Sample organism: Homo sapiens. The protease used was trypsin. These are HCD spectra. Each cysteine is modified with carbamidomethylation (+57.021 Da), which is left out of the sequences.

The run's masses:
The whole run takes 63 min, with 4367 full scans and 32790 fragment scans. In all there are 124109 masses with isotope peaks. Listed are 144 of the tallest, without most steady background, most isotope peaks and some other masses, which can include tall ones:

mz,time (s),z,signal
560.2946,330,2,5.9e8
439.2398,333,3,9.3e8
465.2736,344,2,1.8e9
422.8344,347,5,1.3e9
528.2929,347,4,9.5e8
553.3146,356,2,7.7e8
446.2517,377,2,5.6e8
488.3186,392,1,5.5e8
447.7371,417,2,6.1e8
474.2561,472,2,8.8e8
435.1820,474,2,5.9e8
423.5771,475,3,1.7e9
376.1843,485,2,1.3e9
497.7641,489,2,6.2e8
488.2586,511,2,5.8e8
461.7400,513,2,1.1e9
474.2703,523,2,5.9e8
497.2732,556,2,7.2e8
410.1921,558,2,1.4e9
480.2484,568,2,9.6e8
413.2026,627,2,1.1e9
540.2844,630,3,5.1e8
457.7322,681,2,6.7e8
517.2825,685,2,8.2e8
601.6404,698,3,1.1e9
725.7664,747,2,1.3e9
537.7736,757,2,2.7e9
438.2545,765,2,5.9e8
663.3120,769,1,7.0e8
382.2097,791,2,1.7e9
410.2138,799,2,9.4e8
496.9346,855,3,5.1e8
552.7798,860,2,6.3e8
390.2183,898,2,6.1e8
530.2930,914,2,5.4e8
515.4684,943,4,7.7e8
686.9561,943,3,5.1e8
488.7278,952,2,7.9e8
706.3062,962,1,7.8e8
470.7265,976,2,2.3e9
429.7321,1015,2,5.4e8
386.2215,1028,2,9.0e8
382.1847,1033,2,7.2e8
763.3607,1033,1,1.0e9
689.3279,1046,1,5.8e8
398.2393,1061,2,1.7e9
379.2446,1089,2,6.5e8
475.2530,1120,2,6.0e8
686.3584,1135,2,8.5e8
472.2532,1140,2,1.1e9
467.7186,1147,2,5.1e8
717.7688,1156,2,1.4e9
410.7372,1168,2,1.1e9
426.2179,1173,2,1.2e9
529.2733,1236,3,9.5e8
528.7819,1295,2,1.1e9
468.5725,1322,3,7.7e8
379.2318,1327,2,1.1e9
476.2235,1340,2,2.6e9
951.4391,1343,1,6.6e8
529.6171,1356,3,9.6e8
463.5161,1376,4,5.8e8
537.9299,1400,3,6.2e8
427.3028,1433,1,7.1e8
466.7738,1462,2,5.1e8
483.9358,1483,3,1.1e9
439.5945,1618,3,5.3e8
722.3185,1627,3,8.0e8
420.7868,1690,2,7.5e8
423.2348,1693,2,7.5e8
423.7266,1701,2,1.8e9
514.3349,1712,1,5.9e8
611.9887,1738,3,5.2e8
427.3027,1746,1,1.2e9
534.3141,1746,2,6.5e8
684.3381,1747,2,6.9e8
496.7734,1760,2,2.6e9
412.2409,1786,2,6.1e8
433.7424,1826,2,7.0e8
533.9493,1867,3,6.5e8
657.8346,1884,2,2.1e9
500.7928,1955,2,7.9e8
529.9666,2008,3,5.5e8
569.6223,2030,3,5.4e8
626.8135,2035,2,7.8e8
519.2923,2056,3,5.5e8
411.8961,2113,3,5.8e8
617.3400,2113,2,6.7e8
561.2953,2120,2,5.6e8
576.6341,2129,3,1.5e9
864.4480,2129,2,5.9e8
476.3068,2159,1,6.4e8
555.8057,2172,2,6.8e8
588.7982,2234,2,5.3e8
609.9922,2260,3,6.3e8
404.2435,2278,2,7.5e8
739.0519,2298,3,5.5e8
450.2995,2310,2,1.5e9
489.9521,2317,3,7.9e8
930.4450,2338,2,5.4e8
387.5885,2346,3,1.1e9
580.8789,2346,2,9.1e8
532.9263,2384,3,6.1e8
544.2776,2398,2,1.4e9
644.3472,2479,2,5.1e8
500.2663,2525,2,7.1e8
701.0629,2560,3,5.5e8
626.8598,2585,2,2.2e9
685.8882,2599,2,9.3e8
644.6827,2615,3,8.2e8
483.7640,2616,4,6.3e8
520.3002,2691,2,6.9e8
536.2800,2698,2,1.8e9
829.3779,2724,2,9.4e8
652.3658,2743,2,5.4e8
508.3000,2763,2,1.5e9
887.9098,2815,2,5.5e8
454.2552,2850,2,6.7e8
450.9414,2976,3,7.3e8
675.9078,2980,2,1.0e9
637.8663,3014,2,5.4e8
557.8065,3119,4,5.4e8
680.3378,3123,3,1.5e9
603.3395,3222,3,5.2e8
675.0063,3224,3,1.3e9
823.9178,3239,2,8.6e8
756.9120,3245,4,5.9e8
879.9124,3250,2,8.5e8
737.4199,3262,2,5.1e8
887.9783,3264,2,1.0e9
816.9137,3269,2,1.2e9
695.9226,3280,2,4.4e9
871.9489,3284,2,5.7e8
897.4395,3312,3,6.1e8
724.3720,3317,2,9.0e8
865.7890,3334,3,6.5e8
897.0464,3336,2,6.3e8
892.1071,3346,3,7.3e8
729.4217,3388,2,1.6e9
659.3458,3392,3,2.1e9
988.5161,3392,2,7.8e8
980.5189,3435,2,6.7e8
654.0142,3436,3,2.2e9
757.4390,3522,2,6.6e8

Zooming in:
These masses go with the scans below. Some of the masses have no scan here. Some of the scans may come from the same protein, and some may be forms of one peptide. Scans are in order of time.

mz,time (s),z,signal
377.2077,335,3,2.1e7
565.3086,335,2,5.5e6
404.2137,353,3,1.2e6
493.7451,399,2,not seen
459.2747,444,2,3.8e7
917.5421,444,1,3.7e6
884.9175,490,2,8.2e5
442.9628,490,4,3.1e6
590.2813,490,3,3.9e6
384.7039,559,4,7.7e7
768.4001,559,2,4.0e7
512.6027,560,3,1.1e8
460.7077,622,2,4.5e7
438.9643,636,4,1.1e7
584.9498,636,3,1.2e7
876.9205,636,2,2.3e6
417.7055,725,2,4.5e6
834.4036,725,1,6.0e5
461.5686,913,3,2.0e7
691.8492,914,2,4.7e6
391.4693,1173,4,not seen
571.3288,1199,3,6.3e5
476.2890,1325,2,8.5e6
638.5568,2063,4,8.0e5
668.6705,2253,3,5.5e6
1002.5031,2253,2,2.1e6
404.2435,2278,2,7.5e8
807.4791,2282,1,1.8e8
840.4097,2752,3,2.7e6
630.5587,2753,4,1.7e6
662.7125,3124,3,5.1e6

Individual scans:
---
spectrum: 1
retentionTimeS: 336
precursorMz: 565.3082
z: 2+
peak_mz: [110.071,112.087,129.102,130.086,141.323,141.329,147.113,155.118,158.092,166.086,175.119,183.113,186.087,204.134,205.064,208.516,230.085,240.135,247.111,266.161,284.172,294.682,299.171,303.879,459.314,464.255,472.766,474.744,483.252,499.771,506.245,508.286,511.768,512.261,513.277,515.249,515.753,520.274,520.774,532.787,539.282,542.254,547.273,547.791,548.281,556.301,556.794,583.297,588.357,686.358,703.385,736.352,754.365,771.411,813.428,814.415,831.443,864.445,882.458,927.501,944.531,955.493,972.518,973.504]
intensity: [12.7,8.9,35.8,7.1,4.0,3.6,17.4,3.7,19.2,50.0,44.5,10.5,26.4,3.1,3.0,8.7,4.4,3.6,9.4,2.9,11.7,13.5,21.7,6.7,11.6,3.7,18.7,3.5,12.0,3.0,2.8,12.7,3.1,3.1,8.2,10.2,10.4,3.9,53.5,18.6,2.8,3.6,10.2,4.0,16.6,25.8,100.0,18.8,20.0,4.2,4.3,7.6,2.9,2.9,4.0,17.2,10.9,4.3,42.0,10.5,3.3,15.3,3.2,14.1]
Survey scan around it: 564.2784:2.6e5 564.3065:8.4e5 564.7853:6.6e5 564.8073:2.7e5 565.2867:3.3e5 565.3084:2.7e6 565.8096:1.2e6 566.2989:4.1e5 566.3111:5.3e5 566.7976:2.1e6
Proposed peptide: NALQDEKRR
Reliability: very strong, 99%
Not ruled out: n/a
Protein: Myosin-11 (MYH11, P35749)
Fragment ions: 556.794: prec-NH3++; 175.119: y1; 186.087: b2; 556.301: prec-H2O++; 299.171: b3; 588.357: y4; 158.092: a2; 472.766: y7++; 814.415: y6-NH3; 955.493: b8; 294.682: y4++; 508.286: y8++; 459.314: y3; 831.443: y6; 927.501: y7-NH3; 112.087: imm R-NH3; 703.385: y5; 686.358: y5-NH3; 813.428: y6-H2O; 464.255: y7-NH3++; 542.254: b5; 944.531: y7; 499.771: y8-NH3++

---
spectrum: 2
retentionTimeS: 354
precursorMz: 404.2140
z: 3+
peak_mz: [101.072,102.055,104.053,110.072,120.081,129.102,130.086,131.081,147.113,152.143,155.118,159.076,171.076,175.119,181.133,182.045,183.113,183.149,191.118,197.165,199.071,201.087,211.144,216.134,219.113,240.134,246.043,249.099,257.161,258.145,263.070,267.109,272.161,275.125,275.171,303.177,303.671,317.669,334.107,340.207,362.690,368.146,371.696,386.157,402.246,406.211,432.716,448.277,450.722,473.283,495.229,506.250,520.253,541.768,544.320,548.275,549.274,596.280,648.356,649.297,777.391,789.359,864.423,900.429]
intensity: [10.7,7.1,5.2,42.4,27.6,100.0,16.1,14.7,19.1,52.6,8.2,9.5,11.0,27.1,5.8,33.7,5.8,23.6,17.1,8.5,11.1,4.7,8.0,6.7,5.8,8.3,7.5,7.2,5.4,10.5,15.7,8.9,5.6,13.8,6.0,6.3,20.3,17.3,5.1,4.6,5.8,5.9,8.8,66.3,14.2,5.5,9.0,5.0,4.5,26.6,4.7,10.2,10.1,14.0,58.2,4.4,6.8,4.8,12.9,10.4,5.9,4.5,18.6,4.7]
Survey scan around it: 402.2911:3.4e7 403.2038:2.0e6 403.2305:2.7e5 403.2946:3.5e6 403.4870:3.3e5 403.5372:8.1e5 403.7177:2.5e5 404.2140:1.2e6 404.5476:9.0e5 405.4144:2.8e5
Proposed peptide: KAFSKENMQK
Reliability: very strong, 99%
Not ruled out: n/a
Protein: Caveolae-associated protein 4 (CAVIN4, Q5BKX8)
Fragment ions: 129.102: y1-H2O; 544.320: b5-H2O; 120.081: imm F; 147.113: y1; 864.423: y7; 130.086: y1-NH3; 541.768: y9++; 101.072: imm Q; 258.145: y2-NH3; 649.297: y5; 506.250: y8++; 520.253: y4; 432.716: y7++; 102.055: imm E; 275.171: y2; 777.391: y6; 183.113: b2-NH3; 406.211: y3; 257.161: y2-H2O; 104.053: imm M

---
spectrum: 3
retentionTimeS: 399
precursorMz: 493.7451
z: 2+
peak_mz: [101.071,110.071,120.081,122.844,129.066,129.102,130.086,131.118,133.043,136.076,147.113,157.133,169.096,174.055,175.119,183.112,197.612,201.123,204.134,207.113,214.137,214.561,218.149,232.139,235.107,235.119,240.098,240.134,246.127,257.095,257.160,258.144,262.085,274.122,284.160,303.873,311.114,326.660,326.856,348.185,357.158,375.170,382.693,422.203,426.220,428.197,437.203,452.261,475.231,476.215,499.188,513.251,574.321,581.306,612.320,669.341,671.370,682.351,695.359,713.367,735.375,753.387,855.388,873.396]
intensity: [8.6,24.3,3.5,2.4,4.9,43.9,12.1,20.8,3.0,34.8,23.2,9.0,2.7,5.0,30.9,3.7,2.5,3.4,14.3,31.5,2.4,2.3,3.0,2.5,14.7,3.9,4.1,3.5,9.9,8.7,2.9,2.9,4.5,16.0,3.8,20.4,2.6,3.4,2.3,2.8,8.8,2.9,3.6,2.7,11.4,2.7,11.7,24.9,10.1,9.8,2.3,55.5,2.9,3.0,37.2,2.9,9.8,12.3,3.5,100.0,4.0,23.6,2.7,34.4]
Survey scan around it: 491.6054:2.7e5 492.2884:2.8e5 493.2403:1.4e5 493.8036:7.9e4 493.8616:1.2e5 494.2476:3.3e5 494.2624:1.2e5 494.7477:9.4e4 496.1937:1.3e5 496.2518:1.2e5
Proposed peptide: ICTVSGHGR
Reliability: very strong, 99%
Not ruled out: n/a
Protein: Obscurin-like protein 1 (OBSL1, O75147)
Fragment ions: 713.367: y7; 513.251: y5; 612.320: y6; 873.396: y8; 175.119: y1; 110.071: imm H; 274.122: b2; 437.203: y8++; 426.220: y4; 246.127: a2; 357.158: b3-H2O; 262.085: internal-CT; 183.112: internal-TV-H2O; 695.359: y7-H2O; 201.123: internal-TV; 133.043: imm C(cam); 375.170: b3; 348.185: y7-H2O++; 428.197: y8-H2O++; 855.388: y8-H2O; 232.139: y2

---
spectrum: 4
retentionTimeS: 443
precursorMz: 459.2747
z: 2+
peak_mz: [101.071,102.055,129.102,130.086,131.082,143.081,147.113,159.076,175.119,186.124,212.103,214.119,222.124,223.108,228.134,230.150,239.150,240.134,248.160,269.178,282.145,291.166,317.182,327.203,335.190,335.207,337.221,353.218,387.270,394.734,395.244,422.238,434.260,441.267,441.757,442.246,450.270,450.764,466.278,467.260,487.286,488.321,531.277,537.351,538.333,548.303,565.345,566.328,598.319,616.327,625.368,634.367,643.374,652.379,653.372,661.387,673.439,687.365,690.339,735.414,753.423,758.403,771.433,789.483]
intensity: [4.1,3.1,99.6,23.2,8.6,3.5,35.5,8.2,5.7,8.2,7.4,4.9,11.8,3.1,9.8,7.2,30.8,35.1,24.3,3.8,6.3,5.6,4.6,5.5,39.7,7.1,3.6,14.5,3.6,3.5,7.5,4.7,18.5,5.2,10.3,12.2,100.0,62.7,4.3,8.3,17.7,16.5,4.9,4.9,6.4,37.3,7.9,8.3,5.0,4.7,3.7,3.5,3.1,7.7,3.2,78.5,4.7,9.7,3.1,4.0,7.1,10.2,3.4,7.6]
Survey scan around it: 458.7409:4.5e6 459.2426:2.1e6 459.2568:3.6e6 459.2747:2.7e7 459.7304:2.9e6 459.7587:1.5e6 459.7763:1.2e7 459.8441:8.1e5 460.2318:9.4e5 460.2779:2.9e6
Proposed peptide: QKLNVSTK
Reliability: very strong, 99%
Not ruled out: n/a
Protein: Myosin-11 (MYH11, P35749)
Fragment ions: 450.270: prec-H2O++; 129.102: y1-H2O; 661.387: y6; 450.764: prec-NH3++; 335.190: y3; 548.303: y5; 147.113: y1; 240.134: b2-NH3; 239.150: b2-H2O; 248.160: y2; 130.086: y1-NH3; 434.260: y4; 353.218: b3-NH3; 228.134: internal-LN; 467.260: b4-NH3; 566.328: b5-NH3; 186.124: internal-NV-CO; 565.345: b5-H2O; 652.379: b6-H2O; 789.483: y7; 395.244: y7++; 230.150: y2-H2O; 753.423: b7-H2O; 327.203: internal-LNV; 531.277: y5-NH3; 214.119: internal-NV; 317.182: y3-H2O; 466.278: b4-H2O; 101.071: a1; 771.433: b7; 643.374: y6-H2O

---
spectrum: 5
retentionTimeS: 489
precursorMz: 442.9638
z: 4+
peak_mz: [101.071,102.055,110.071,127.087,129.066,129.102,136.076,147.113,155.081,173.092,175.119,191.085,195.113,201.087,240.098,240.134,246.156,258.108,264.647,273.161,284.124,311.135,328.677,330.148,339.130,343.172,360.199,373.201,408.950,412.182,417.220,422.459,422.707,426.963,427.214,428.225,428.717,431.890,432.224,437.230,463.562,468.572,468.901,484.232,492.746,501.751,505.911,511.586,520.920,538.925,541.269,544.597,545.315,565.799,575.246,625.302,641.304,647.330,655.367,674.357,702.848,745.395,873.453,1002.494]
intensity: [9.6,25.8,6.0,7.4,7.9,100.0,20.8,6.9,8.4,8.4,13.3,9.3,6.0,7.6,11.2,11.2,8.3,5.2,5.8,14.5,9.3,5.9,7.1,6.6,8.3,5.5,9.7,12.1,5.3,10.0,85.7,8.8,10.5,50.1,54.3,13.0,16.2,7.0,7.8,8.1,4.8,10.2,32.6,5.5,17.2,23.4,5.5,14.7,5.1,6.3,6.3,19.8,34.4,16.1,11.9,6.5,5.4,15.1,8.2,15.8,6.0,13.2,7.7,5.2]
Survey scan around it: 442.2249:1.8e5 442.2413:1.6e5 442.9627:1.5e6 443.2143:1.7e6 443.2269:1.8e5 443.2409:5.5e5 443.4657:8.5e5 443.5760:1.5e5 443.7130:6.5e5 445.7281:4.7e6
Proposed peptide: M[Oxidation]AEQYKEQAEKGNAR
Reliability: very strong, 99%
Not ruled out: n/a
Protein: Myosin-11 (MYH11, P35749)
Fragment ions: 417.220: y4; 427.214: prec-CH4SO++++ 13C; 426.963: prec-CH4SO++++; 545.315: y5; 102.055: imm E; 501.751: y9++; 136.076: imm Y; 492.746: y9-H2O++; 428.717: y8-NH3++; 565.799: y10++; 674.357: y6; 647.330: y11++; 273.161: y5++; 175.119: y1; 745.395: y7; 428.225: y8-H2O++; 373.201: y7++; 575.246: b5-CH4SO; 240.098: internal-EQ-H2O; 412.182: b4-CH4SO; 360.199: y3; 101.071: imm Q; 284.124: b3-CH4SO; 191.085: a2; 173.092: internal-AE-CO; 155.081: b2-CH4SO; 246.156: y2; 437.230: y8++; 432.224: y11+++ 13C; 873.453: y8; 201.087: internal-AE; 328.677: y6-H2O++; 431.890: y11+++; 541.269: y14+++; 702.848: y12-NH3++; 264.647: y5-NH3++; 343.172: y3-NH3; 1002.494: y9; 258.108: internal-EQ

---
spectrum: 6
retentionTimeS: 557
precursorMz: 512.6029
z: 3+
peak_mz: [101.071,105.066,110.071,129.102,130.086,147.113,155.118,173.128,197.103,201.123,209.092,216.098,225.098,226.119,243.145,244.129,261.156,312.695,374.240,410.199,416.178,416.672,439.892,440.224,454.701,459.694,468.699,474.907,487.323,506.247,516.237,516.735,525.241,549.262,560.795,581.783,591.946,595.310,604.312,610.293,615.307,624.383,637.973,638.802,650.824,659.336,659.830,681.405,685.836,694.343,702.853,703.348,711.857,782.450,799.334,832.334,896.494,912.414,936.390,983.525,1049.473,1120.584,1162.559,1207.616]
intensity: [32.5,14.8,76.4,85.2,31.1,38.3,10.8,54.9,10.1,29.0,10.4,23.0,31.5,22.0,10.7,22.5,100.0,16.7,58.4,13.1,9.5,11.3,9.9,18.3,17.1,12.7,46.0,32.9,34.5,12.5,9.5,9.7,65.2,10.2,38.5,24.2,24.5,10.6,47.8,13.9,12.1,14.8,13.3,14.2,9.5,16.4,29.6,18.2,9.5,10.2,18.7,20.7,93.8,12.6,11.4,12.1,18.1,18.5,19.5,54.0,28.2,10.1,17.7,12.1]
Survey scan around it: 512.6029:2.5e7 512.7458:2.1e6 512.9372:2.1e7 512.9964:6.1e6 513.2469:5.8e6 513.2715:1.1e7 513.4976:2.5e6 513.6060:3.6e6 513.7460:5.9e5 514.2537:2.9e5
Proposed peptide: LSQSHSNTGHIINK
Reliability: very strong, 99%
Not ruled out: n/a
Protein: Caveolae-associated protein 4 (CAVIN4, Q5BKX8)
Fragment ions: 261.156: y2; 711.857: y13++; 129.102: y1-H2O; 110.071: imm H; 525.241: b10++; 374.240: y3; 173.128: a2; 983.525: y9; 604.312: y11++; 560.795: y10++; 147.113: y1; 487.323: y4; 474.907: y13+++; 101.071: imm Q; 225.098: internal-SH; 130.086: y1-NH3; 659.830: y12-NH3++; 201.123: b2; 1049.473: b10; 581.783: b11++; 216.098: internal-SQ; 244.129: y2-NH3; 703.348: y13-NH3++; 702.853: y13-H2O++; 912.414: b9; 681.405: y6; 896.494: y8; 1162.559: b11; 312.695: y5++; 659.336: y12-H2O++; 624.383: y5; 782.450: y7; 1207.616: y11; 243.145: y2-H2O; 595.310: y11-H2O++; 1120.584: y10; 197.103: internal-SH-CO; 516.735: b10-H2O++ 13C; 516.237: b10-H2O++

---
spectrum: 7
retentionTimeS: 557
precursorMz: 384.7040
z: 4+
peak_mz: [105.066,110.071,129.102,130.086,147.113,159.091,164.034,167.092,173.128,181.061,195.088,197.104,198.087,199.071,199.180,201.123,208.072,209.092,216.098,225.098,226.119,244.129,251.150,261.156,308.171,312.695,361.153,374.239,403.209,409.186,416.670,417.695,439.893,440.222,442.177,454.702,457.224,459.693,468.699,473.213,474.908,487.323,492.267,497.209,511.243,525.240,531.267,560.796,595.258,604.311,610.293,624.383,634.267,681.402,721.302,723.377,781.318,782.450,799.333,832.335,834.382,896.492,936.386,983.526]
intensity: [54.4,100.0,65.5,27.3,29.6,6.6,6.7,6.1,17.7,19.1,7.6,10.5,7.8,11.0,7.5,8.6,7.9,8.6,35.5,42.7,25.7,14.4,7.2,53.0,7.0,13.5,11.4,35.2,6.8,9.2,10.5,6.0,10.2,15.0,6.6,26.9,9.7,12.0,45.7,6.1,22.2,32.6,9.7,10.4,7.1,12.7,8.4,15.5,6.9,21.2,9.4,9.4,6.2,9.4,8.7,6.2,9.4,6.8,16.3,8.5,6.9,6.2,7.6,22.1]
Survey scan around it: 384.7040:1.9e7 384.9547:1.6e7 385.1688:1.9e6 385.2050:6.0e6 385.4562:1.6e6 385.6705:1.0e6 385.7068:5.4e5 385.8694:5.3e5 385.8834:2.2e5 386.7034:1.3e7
The same neutral mass as scan 6, in a different charge state and at about the same time. Recurring here: scan 6's y5++, y6, y7, y8, y9, y10++, y11++ and y13+++.
Proposed peptide: LSQSHSNTGHIINK
Reliability: very strong, 99%
Not ruled out: n/a
Protein: Caveolae-associated protein 4 (CAVIN4, Q5BKX8)
Fragment ions: 110.071: imm H; 129.102: y1-H2O; 261.156: y2; 225.098: internal-SH; 216.098: internal-SQ; 374.239: y3; 487.323: y4; 147.113: y1; 130.086: y1-NH3; 474.908: y13+++; 983.526: y9; 604.311: y11++; 173.128: a2; 560.796: y10++; 244.129: y2-NH3; 312.695: y5++; 525.240: b10++; 197.104: internal-SH-CO; 492.267: y9++; 681.402: y6; 624.383: y5; 201.123: b2; 198.087: internal-SQ-H2O; 195.088: internal-GH; 251.150: internal-HI; 308.171: internal-GHI; 782.450: y7; 403.209: y11+++; 896.492: y8; 167.092: internal-GH-CO

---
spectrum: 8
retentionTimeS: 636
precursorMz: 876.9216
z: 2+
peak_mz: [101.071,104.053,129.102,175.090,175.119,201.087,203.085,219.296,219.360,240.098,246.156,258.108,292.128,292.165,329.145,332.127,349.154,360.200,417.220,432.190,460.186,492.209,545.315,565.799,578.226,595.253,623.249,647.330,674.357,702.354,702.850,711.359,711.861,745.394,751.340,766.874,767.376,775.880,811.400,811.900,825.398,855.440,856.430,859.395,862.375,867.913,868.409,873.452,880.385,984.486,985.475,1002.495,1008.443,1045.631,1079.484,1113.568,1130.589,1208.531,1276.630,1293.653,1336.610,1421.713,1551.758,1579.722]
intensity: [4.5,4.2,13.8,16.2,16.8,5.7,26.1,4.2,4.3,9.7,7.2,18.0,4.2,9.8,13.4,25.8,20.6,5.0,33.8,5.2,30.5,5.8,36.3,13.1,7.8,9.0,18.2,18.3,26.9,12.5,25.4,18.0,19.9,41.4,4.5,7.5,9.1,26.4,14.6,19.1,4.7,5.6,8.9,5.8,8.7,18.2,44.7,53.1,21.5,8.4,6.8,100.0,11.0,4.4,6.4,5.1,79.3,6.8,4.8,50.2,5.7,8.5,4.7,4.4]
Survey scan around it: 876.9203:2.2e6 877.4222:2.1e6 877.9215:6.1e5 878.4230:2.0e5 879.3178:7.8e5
Compared with scan 5, this peptide measures about 16.00 Da lighter. The peaks in common include that scan's y4, y5, y6, y7, y8, y9, y10++ and y11++.
Proposed peptide: MAEQYKEQAEKGNAR
Reliability: very strong, 99%
Not ruled out: n/a
Protein: Myosin-11 (MYH11, P35749)
Fragment ions: 1002.495: y9; 1130.589: y10; 873.452: y8; 1293.653: y11; 868.409: prec-NH3++; 745.394: y7; 545.315: y5; 417.220: y4; 460.186: b4; 674.357: y6; 775.880: y13++; 203.085: b2; 332.127: b3; 702.850: y12-NH3++; 880.385: b7; 711.861: y12++ 13C; 811.900: y14++ 13C; 647.330: y11++; 623.249: b5; 867.913: prec-H2O++; 711.359: y12++; 258.108: internal-EQ; 175.119: y1; 175.090: a2; 811.400: y14++; 329.145: internal-AEQ; 565.799: y10++; 702.354: y12-H2O++; 1008.443: b8; 292.165: internal-YK; 240.098: internal-EQ-H2O; 767.376: y13-H2O++ 13C; 595.253: a5; 856.430: y8-NH3; 862.375: b7-H2O; 1421.713: y12; 984.486: y9-H2O; 766.874: y13-H2O++; 246.156: y2; 985.475: y9-NH3; 1208.531: b10; 1079.484: b9; 492.209: internal-AEQY; 201.087: internal-AE; 1336.610: b11; 855.440: y8-H2O; 432.190: a4; 1113.568: y10-NH3; 360.200: y3; 1276.630: y11-NH3; 751.340: b6; 101.071: imm Q; 292.128: internal-QY; 104.053: imm M

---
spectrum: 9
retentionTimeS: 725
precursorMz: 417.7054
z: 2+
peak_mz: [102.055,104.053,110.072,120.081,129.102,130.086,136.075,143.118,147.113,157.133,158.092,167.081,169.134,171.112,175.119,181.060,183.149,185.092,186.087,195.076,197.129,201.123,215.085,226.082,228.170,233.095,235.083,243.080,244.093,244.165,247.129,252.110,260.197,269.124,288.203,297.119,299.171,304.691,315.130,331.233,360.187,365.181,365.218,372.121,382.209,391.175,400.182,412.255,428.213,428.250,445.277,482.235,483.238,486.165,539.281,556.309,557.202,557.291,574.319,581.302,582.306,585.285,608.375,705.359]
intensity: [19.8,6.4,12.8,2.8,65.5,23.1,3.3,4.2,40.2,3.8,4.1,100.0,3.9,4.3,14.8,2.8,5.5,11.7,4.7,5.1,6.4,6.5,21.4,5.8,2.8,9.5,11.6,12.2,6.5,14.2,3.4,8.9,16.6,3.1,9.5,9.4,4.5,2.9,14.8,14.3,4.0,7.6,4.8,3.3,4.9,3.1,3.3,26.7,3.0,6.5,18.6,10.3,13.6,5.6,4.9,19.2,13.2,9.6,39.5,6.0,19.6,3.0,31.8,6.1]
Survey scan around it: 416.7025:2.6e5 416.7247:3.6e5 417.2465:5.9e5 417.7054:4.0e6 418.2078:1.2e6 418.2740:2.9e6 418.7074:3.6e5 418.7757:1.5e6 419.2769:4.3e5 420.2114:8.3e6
Proposed peptide: EMENAIK
Reliability: very strong, 99%
Not ruled out: n/a
Protein: Caveolae-associated protein 4 (CAVIN4, Q5BKX8)
Fragment ions: 129.102: y1-H2O; 147.113: y1; 574.319: y5; 130.086: y1-NH3; 102.055: a1; 556.309: y5-H2O; 445.277: y4; 260.197: y2; 315.130: internal-ENA; 331.233: y3; 557.202: b5-H2O; 243.080: b2-H2O; 557.291: y5-NH3; 233.095: a2; 297.119: internal-ENA-H2O; 428.250: y4-NH3; 104.053: imm M; 705.359: y6; 486.165: b4-H2O; 299.171: internal-NAI; 372.121: b3-H2O; 428.213: internal-ENAI

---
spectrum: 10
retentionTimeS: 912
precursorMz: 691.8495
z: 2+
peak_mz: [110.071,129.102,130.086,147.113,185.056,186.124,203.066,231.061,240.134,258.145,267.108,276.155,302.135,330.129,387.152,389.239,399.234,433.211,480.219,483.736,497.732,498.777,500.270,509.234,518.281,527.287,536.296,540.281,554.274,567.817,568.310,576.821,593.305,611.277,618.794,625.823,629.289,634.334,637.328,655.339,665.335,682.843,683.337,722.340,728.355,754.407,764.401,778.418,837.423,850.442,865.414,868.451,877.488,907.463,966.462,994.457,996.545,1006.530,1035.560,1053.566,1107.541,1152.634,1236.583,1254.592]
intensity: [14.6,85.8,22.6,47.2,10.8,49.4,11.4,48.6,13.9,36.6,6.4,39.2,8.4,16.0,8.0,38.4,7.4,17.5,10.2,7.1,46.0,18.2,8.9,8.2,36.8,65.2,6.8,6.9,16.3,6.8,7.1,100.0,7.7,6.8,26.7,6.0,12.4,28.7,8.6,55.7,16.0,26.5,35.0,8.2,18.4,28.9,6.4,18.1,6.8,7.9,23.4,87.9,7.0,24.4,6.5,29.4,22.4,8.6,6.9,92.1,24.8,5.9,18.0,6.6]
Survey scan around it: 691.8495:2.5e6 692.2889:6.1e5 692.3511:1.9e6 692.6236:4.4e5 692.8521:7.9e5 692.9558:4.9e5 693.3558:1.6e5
Proposed peptide: DDVGKNVHELEK
Reliability: very strong, 99%
Not ruled out: n/a
Protein: Myosin-11 (MYH11, P35749) (or a close relative)
Fragment ions: 576.821: y10++; 1053.566: y9; 868.451: y7; 129.102: y1-H2O; 527.287: y9++; 655.339: y5; 186.124: internal-GK; 231.061: b2; 147.113: y1; 497.732: b9++; 276.155: y2; 389.239: y3; 518.281: y4; 258.145: y2-H2O; 683.337: prec-NH3++; 994.457: b9; 754.407: y6; 634.334: y11++; 618.794: b11++; 682.843: prec-H2O++; 1107.541: b10; 865.414: b8; 130.086: y1-NH3; 996.545: y8; 728.355: b7; 498.777: y8++; 1236.583: b11; 433.211: b8++; 554.274: b10++; 330.129: b3; 110.071: imm H; 629.289: b6; 203.066: a2; 480.219: internal-NVHE; 500.270: y4-H2O; 637.328: y5-H2O; 302.135: a3; 509.234: internal-HELE; 387.152: b4; 850.442: y7-H2O; 399.234: internal-VGKN; 568.310: y10-NH3++; 1035.560: y9-H2O; 567.817: y10-H2O++; 611.277: b6-H2O; 837.423: a8; 966.462: a9; 267.108: internal-HE; 625.823: y11-NH3++; 1152.634: y10

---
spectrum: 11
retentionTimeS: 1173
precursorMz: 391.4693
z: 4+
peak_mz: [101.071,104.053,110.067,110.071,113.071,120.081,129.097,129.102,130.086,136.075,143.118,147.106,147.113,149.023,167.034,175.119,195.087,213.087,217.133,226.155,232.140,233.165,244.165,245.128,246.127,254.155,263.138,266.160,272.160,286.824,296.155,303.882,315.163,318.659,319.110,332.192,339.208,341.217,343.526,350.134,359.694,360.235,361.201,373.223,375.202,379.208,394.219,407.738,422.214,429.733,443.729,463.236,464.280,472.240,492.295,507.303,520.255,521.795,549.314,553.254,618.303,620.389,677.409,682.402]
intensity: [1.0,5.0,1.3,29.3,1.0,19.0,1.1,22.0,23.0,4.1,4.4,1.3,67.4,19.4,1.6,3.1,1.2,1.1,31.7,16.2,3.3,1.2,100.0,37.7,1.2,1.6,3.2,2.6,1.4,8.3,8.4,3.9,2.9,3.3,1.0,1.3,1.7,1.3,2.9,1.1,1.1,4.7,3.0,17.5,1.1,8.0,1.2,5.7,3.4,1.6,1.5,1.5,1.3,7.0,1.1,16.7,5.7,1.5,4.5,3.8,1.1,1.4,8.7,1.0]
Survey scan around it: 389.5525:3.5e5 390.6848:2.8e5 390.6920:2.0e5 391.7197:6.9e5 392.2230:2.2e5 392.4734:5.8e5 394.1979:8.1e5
Proposed peptide: HKTGPN[Deamidated]LHGLFGRK
Reliability: very strong, 98%
Not ruled out: n/a
Protein: Cytochrome c (CYCS, P99999)
Fragment ions: 147.113: y1; 110.071: imm H; 130.086: y1-NH3; 129.102: y1-H2O; 120.081: imm F; 507.303: y4; 677.409: y6; 296.155: b8+++; 472.240: b9++; 407.738: y7++; 520.255: internal-PN[Deamidated]LHG; 360.235: y3; 318.659: b6++; 315.163: b9+++; 266.160: b2; 339.208: y6++; 254.155: y4++; 521.795: y9++; 463.236: b9-H2O++; 443.729: b8++; 620.389: y5; 272.160: y7+++; 464.280: y8++; 618.303: b6-H2O; 375.202: b7++

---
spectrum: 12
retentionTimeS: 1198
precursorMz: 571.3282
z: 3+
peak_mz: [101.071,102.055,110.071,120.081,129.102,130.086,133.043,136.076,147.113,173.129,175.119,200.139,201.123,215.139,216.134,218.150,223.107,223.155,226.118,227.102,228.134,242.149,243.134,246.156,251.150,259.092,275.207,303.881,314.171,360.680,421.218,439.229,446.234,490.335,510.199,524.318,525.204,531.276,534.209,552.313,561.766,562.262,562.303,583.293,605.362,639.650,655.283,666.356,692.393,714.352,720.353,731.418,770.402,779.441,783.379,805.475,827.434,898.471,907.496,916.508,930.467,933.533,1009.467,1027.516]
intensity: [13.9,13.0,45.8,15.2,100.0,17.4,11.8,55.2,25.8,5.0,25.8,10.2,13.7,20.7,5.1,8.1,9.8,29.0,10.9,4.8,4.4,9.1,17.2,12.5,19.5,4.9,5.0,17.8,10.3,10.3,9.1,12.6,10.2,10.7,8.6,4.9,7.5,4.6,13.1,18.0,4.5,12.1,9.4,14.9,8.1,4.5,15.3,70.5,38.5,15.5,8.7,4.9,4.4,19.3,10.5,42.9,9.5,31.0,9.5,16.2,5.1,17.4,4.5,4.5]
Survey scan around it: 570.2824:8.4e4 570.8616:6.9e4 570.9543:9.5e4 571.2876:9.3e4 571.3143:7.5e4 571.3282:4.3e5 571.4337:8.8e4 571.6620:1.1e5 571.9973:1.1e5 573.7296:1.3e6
Proposed peptide: HISTLNIQLSDSKKK
Reliability: very strong, 99%
Not ruled out: n/a
Protein: Myosin-11 (MYH11, P35749)
Fragment ions: 129.102: y1-H2O; 666.356: b6; 110.071: imm H; 805.475: y7; 692.393: y6; 223.155: a2; 147.113: y1; 215.139: internal-TL; 251.150: b2; 779.441: b7; 552.313: b5; 933.533: y8; 130.086: y1-NH3; 916.508: y8-NH3; 101.071: imm Q; 201.123: internal-IS; 439.229: b4; 490.335: y4; 200.139: internal-LN-CO; 907.496: b8; 421.218: b4-H2O; 242.149: internal-IQ; 605.362: y5; 216.134: internal-SK; 173.129: internal-IS-CO; 275.207: y2; 731.418: y13++; 524.318: a5; 228.134: internal-LN

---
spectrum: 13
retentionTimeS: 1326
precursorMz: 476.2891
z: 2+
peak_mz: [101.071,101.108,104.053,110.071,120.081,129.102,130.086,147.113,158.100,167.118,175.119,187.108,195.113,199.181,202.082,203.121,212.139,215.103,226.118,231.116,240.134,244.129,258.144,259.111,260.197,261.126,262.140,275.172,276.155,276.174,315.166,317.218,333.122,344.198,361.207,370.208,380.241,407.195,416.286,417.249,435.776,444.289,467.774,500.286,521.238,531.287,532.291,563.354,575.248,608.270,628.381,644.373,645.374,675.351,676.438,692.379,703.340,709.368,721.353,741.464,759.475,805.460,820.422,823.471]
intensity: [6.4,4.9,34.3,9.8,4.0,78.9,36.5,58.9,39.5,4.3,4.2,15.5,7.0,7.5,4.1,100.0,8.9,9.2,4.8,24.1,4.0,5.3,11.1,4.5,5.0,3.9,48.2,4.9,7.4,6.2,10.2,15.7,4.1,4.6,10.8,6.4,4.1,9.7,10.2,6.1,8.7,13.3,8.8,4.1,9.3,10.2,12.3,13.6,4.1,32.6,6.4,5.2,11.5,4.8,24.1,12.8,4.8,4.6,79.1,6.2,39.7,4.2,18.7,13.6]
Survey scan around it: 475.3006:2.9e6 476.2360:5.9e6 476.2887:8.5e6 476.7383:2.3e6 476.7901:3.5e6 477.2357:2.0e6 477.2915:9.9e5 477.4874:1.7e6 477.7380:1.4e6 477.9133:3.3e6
Proposed peptide: KM[Oxidation]IFVGIK
Reliability: very strong, 99%
Not ruled out: n/a
Protein: Cytochrome c (CYCS, P99999)
Fragment ions: 129.102: y1-H2O; 147.113: y1; 759.475: y7-CH4SO; 130.086: y1-NH3; 104.053: imm M; 676.438: y6; 317.218: y3; 563.354: y5; 823.471: y7; 444.289: prec-CH4SO++; 692.379: b6; 416.286: y4; 212.139: b2-CH4SO; 467.774: prec-NH3++; 628.381: b6-CH4SO; 741.464: b7-CH4SO; 417.249: internal-IFVG; 260.197: y2; 101.108: a1; 675.351: b6-NH3; 259.111: b2-NH3; 805.460: b7; 120.081: imm F

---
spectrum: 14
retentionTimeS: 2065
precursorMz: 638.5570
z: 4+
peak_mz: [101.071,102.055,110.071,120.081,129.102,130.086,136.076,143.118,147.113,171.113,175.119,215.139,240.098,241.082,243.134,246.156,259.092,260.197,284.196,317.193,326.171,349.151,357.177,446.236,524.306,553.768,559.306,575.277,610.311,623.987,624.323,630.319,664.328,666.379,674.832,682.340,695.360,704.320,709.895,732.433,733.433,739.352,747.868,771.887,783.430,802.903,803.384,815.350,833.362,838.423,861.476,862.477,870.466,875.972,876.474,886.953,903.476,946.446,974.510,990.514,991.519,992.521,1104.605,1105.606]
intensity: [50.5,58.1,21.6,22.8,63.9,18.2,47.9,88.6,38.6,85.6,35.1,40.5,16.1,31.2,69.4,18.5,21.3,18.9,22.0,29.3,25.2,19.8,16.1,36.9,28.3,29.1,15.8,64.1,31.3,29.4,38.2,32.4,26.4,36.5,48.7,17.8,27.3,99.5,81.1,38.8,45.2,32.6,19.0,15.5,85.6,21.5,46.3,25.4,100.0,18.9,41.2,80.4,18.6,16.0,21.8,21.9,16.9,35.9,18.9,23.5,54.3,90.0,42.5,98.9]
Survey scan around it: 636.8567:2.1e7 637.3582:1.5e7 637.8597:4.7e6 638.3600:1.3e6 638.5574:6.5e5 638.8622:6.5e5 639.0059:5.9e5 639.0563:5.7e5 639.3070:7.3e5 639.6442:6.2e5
Proposed peptide: KKM[Oxidation]AQQM[Oxidation]LDLEEQLEEEEAAR
Reliability: very strong, 99%
Not ruled out: n/a
Protein: Myosin-11 (MYH11, P35749)
Fragment ions: 833.362: y7; 704.320: y6; 575.277: y5; 129.102: b2++; 102.055: imm E; 101.071: imm Q; 674.832: b11++; 803.384: b13++; 446.236: y4; 946.446: y8; 175.119: y1; 739.352: b12++; 610.311: b10++; 317.193: y3; 553.768: b9++; 815.350: y7-H2O; 246.156: y2

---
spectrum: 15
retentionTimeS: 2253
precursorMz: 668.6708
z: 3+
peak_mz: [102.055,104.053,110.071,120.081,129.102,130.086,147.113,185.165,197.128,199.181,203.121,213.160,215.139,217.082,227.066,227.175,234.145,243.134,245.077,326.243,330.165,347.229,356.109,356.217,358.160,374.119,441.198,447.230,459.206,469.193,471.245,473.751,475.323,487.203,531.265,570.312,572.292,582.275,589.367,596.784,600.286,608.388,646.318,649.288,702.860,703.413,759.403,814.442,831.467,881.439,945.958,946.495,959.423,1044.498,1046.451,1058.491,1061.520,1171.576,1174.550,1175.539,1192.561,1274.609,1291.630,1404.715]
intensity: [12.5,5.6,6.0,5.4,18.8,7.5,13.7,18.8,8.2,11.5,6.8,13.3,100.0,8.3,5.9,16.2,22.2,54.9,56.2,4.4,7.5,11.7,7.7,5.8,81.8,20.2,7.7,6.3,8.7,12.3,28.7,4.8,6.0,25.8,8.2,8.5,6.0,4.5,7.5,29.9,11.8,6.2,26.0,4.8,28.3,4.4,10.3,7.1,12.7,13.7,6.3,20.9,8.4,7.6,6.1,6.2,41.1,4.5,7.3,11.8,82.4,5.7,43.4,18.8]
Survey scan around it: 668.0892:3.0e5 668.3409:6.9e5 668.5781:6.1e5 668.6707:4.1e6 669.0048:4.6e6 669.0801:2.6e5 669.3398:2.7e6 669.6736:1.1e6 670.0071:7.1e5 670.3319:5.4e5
Proposed peptide: LEDEILVMDDQNNKLSK
Reliability: very strong, 99%
Not ruled out: n/a
Protein: Myosin-11 (MYH11, P35749)
Fragment ions: 215.139: a2; 1192.561: y10; 358.160: b3; 245.077: internal-ED; 243.134: b2; 1291.630: y11; 1061.520: y9; 596.784: y10++; 471.245: internal-DEIL; 702.860: y12++; 646.318: y11++; 487.203: b4; 234.145: y2; 946.495: y8; 374.119: internal-EDE; 1404.715: y12; 129.102: y1-H2O; 185.165: internal-LV-CO; 227.175: internal-IL; 147.113: y1; 881.439: y15++; 213.160: internal-LV; 831.467: y7; 102.055: imm E; 469.193: b4-H2O; 600.286: b5; 1175.539: y10-NH3; 347.229: y3; 199.181: internal-IL-CO; 759.403: y13++; 459.206: a4; 217.082: internal-ED-CO; 531.265: y9++; 356.109: internal-EDE-H2O; 1044.498: y9-NH3; 330.165: a3; 130.086: y1-NH3; 589.367: y5; 1174.550: y10-H2O; 814.442: y7-NH3; 945.958: y16++; 475.323: y4; 572.292: a5; 227.066: internal-ED-H2O; 356.217: internal-EIL; 1274.609: y11-NH3; 104.053: imm M; 473.751: y8++; 582.275: b5-H2O; 703.413: y6; 326.243: internal-ILV

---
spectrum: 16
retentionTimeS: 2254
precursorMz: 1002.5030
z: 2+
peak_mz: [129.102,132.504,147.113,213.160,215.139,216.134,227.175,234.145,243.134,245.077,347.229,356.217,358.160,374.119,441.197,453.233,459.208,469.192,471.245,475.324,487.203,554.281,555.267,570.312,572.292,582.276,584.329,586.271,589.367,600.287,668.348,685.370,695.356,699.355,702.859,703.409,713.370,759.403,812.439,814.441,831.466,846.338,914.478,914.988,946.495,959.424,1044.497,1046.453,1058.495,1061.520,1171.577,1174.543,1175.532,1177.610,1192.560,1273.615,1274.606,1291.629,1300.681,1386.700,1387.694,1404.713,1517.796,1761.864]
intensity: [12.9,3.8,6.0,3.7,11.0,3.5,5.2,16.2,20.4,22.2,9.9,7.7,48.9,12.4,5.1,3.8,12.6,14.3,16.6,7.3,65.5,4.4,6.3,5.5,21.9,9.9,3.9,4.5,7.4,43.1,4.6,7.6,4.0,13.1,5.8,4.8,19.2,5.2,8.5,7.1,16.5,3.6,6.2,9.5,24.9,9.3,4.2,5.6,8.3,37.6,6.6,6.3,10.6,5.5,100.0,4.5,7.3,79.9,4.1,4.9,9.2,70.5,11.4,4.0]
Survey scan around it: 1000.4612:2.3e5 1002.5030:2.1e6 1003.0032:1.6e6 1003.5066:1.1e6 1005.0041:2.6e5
The same neutral mass as scan 15, at another charge and at about the same time. The peaks in common include scan 15's y7, y8, y9, y10, y11, y12, y12++ and y13++.
Proposed peptide: LEDEILVMDDQNNKLSK
Reliability: very strong, 99%
Not ruled out: n/a
Protein: Myosin-11 (MYH11, P35749)
Fragment ions: 1192.560: y10; 1291.629: y11; 1404.713: y12; 487.203: b4; 358.160: b3; 600.287: b5; 1061.520: y9; 946.495: y8; 245.077: internal-ED; 572.292: a5; 243.134: b2; 713.370: b6; 471.245: internal-DEIL; 831.466: y7; 234.145: y2; 469.192: b4-H2O; 129.102: y1-H2O; 459.208: a4; 374.119: internal-EDE; 1517.796: y13; 215.139: a2; 1175.532: y10-NH3; 347.229: y3; 582.276: b5-H2O; 1387.694: y12-NH3; 812.439: b7; 356.217: internal-EIL; 589.367: y5; 1274.606: y11-NH3; 475.324: y4; 814.441: y7-NH3; 1174.543: y10-H2O; 147.113: y1; 702.859: y12++; 759.403: y13++; 227.175: internal-IL; 1386.700: y12-H2O; 703.409: y6; 1273.615: y11-H2O; 1044.497: y9-NH3; 695.356: b6-H2O; 1761.864: y15; 213.160: internal-LV; 216.134: y2-H2O

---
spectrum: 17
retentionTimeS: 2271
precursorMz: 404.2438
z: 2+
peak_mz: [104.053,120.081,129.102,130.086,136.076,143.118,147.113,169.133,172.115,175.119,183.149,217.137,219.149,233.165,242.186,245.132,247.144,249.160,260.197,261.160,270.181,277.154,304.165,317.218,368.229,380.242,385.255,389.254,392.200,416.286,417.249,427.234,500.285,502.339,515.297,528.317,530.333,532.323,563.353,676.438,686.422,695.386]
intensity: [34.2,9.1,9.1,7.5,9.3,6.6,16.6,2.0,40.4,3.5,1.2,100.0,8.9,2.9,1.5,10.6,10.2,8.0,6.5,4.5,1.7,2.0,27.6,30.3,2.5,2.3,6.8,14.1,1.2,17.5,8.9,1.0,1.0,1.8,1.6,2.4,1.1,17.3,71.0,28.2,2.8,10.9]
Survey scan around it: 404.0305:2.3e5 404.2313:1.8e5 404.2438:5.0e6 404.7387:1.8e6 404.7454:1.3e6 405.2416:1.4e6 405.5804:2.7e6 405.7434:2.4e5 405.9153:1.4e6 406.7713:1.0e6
Compared with scan 13, the neutral mass is about 144.09 Da lighter. Recurring here: that scan's y1, y2, y3, y4, y5 and y6.
Proposed peptide: MIFVGIK
Reliability: very strong, 99%
Not ruled out: n/a
Protein: Cytochrome c (CYCS, P99999)
Fragment ions: 217.137: a2; 563.353: y5; 104.053: imm M; 317.218: y3; 676.438: y6; 304.165: internal-FVG; 416.286: y4; 147.113: y1; 245.132: b2; 247.144: internal-FV; 120.081: imm F; 129.102: y1-H2O; 417.249: internal-IFVG; 219.149: internal-FV-CO; 130.086: y1-NH3; 260.197: y2; 261.160: internal-IF; 233.165: internal-IF-CO; 270.181: internal-VGI; 242.186: y2-H2O; 392.200: b3

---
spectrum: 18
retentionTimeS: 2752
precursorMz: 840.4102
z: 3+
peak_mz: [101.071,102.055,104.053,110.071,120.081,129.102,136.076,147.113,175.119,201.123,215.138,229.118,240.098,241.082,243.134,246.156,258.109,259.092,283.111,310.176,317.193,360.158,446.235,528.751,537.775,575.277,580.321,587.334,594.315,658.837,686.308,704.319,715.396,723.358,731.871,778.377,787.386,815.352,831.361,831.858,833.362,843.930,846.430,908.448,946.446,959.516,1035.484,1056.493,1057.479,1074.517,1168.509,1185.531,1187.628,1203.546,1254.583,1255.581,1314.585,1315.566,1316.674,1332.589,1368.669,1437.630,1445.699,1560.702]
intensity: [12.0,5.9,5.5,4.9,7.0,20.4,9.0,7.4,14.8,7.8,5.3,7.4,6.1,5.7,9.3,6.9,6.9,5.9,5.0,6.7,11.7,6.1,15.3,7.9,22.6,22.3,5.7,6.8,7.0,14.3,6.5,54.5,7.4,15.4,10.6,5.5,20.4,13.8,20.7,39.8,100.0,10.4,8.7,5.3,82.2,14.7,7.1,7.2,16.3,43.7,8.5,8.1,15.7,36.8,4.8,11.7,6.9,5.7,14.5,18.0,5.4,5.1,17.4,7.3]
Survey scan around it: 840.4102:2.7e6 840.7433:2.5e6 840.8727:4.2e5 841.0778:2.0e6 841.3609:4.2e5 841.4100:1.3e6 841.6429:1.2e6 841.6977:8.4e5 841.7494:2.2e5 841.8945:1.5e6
Compared with scan 14, the neutral mass is about 31.99 Da lighter. The peaks in common include scan 14's y1, y2, y3, y4, y5, y6, y7 and y8. Moved by the same mass, divided by the ion's charge: scan 14's b9++ to 537.775, b10++ to 594.315, b11++ to 658.837, b12++ to 723.358, b13++ to 787.386.
Proposed peptide: KKMAQQMLDLEEQLEEEEAAR
Reliability: very strong, 99%
Not ruled out: n/a
Protein: Myosin-11 (MYH11, P35749)
Fragment ions: 833.362: y7; 946.446: y8; 704.319: y6; 1203.546: y10; 537.775: b9++; 575.277: y5; 787.386: b13++; 129.102: b2++; 1332.589: y11; 1445.699: b12; 1057.479: y9-NH3; 1187.628: b10; 723.358: b12++; 446.235: y4; 175.119: y1; 959.516: b8; 1316.674: b11; 658.837: b11++; 815.352: y7-H2O; 101.071: imm Q; 317.193: y3; 843.930: b14++; 243.134: internal-LE; 846.430: b7; 1185.531: y10-H2O; 528.751: y9-H2O++; 201.123: internal-LD-CO; 229.118: internal-LD; 715.396: b6; 1560.702: y13; 1056.493: y9-H2O; 594.315: b10++; 258.109: internal-EQ; 1314.585: y11-H2O; 246.156: y2; 587.334: b5; 686.308: y6-H2O; 240.098: internal-EQ-H2O; 360.158: internal-MLD; 259.092: internal-EE; 102.055: imm E; 241.082: internal-EE-H2O; 1315.566: y11-NH3; 104.053: imm M; 778.377: b13-H2O++; 908.448: b15++; 215.138: internal-LE-CO

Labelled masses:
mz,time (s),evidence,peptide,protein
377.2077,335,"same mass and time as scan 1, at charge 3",NALQDEKRR,MYH11
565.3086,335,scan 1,NALQDEKRR,MYH11
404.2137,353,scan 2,KAFSKENMQK,CAVIN4
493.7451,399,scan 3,ICTVSGHGR,OBSL1
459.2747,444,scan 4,QKLNVSTK,MYH11
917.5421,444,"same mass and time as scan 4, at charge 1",QKLNVSTK,MYH11
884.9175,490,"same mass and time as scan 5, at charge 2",M[Oxidation]AEQYKEQAEKGNAR,MYH11
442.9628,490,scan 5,M[Oxidation]AEQYKEQAEKGNAR,MYH11
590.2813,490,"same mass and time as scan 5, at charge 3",M[Oxidation]AEQYKEQAEKGNAR,MYH11
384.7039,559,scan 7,LSQSHSNTGHIINK,CAVIN4
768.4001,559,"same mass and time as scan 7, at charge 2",LSQSHSNTGHIINK,CAVIN4
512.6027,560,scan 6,LSQSHSNTGHIINK,CAVIN4
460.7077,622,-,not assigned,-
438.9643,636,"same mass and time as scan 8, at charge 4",MAEQYKEQAEKGNAR,MYH11
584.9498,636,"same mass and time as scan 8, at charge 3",MAEQYKEQAEKGNAR,MYH11
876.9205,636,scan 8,MAEQYKEQAEKGNAR,MYH11
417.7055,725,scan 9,EMENAIK,CAVIN4
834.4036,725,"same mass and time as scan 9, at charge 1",EMENAIK,CAVIN4
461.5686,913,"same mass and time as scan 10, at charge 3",DDVGKNVHELEK,MYH11 (or a close relative)
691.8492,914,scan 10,DDVGKNVHELEK,MYH11 (or a close relative)
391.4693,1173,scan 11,HKTGPN[Deamidated]LHGLFGRK,CYCS
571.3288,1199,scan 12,HISTLNIQLSDSKKK,MYH11
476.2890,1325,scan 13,KM[Oxidation]IFVGIK,CYCS
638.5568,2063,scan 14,KKM[Oxidation]AQQM[Oxidation]LDLEEQLEEEEAAR,MYH11
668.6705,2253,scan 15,LEDEILVMDDQNNKLSK,MYH11
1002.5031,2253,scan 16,LEDEILVMDDQNNKLSK,MYH11
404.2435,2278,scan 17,MIFVGIK,CYCS
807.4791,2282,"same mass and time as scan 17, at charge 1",MIFVGIK,CYCS
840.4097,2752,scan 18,KKMAQQMLDLEEQLEEEEAAR,MYH11
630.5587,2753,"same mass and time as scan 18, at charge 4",KKMAQQMLDLEEQLEEEEAAR,MYH11
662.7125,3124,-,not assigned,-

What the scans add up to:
- Scans 1, 4, 5, 8, 10, 12, 14, 15, 16 and 18: 7 peptides of Myosin-11 (MYH11, P35749). These scans cover residues 946-966, 983-999, 1330-1337, 1365-1379, 1521-1532, 1725-1733 and 1864-1878 of its 1972 residues. 1 of the peptides could also come from a close relative.
- Scans 2, 6, 7 and 9: 3 peptides of Caveolae-associated protein 4 (CAVIN4, Q5BKX8). These scans cover residues 60-66, 75-88 and 200-209 of its 364 residues.
- Scans 11, 13 and 17: 3 peptides of Cytochrome c (CYCS, P99999). These scans cover residues 27-40 and 80-87 of its 105 residues.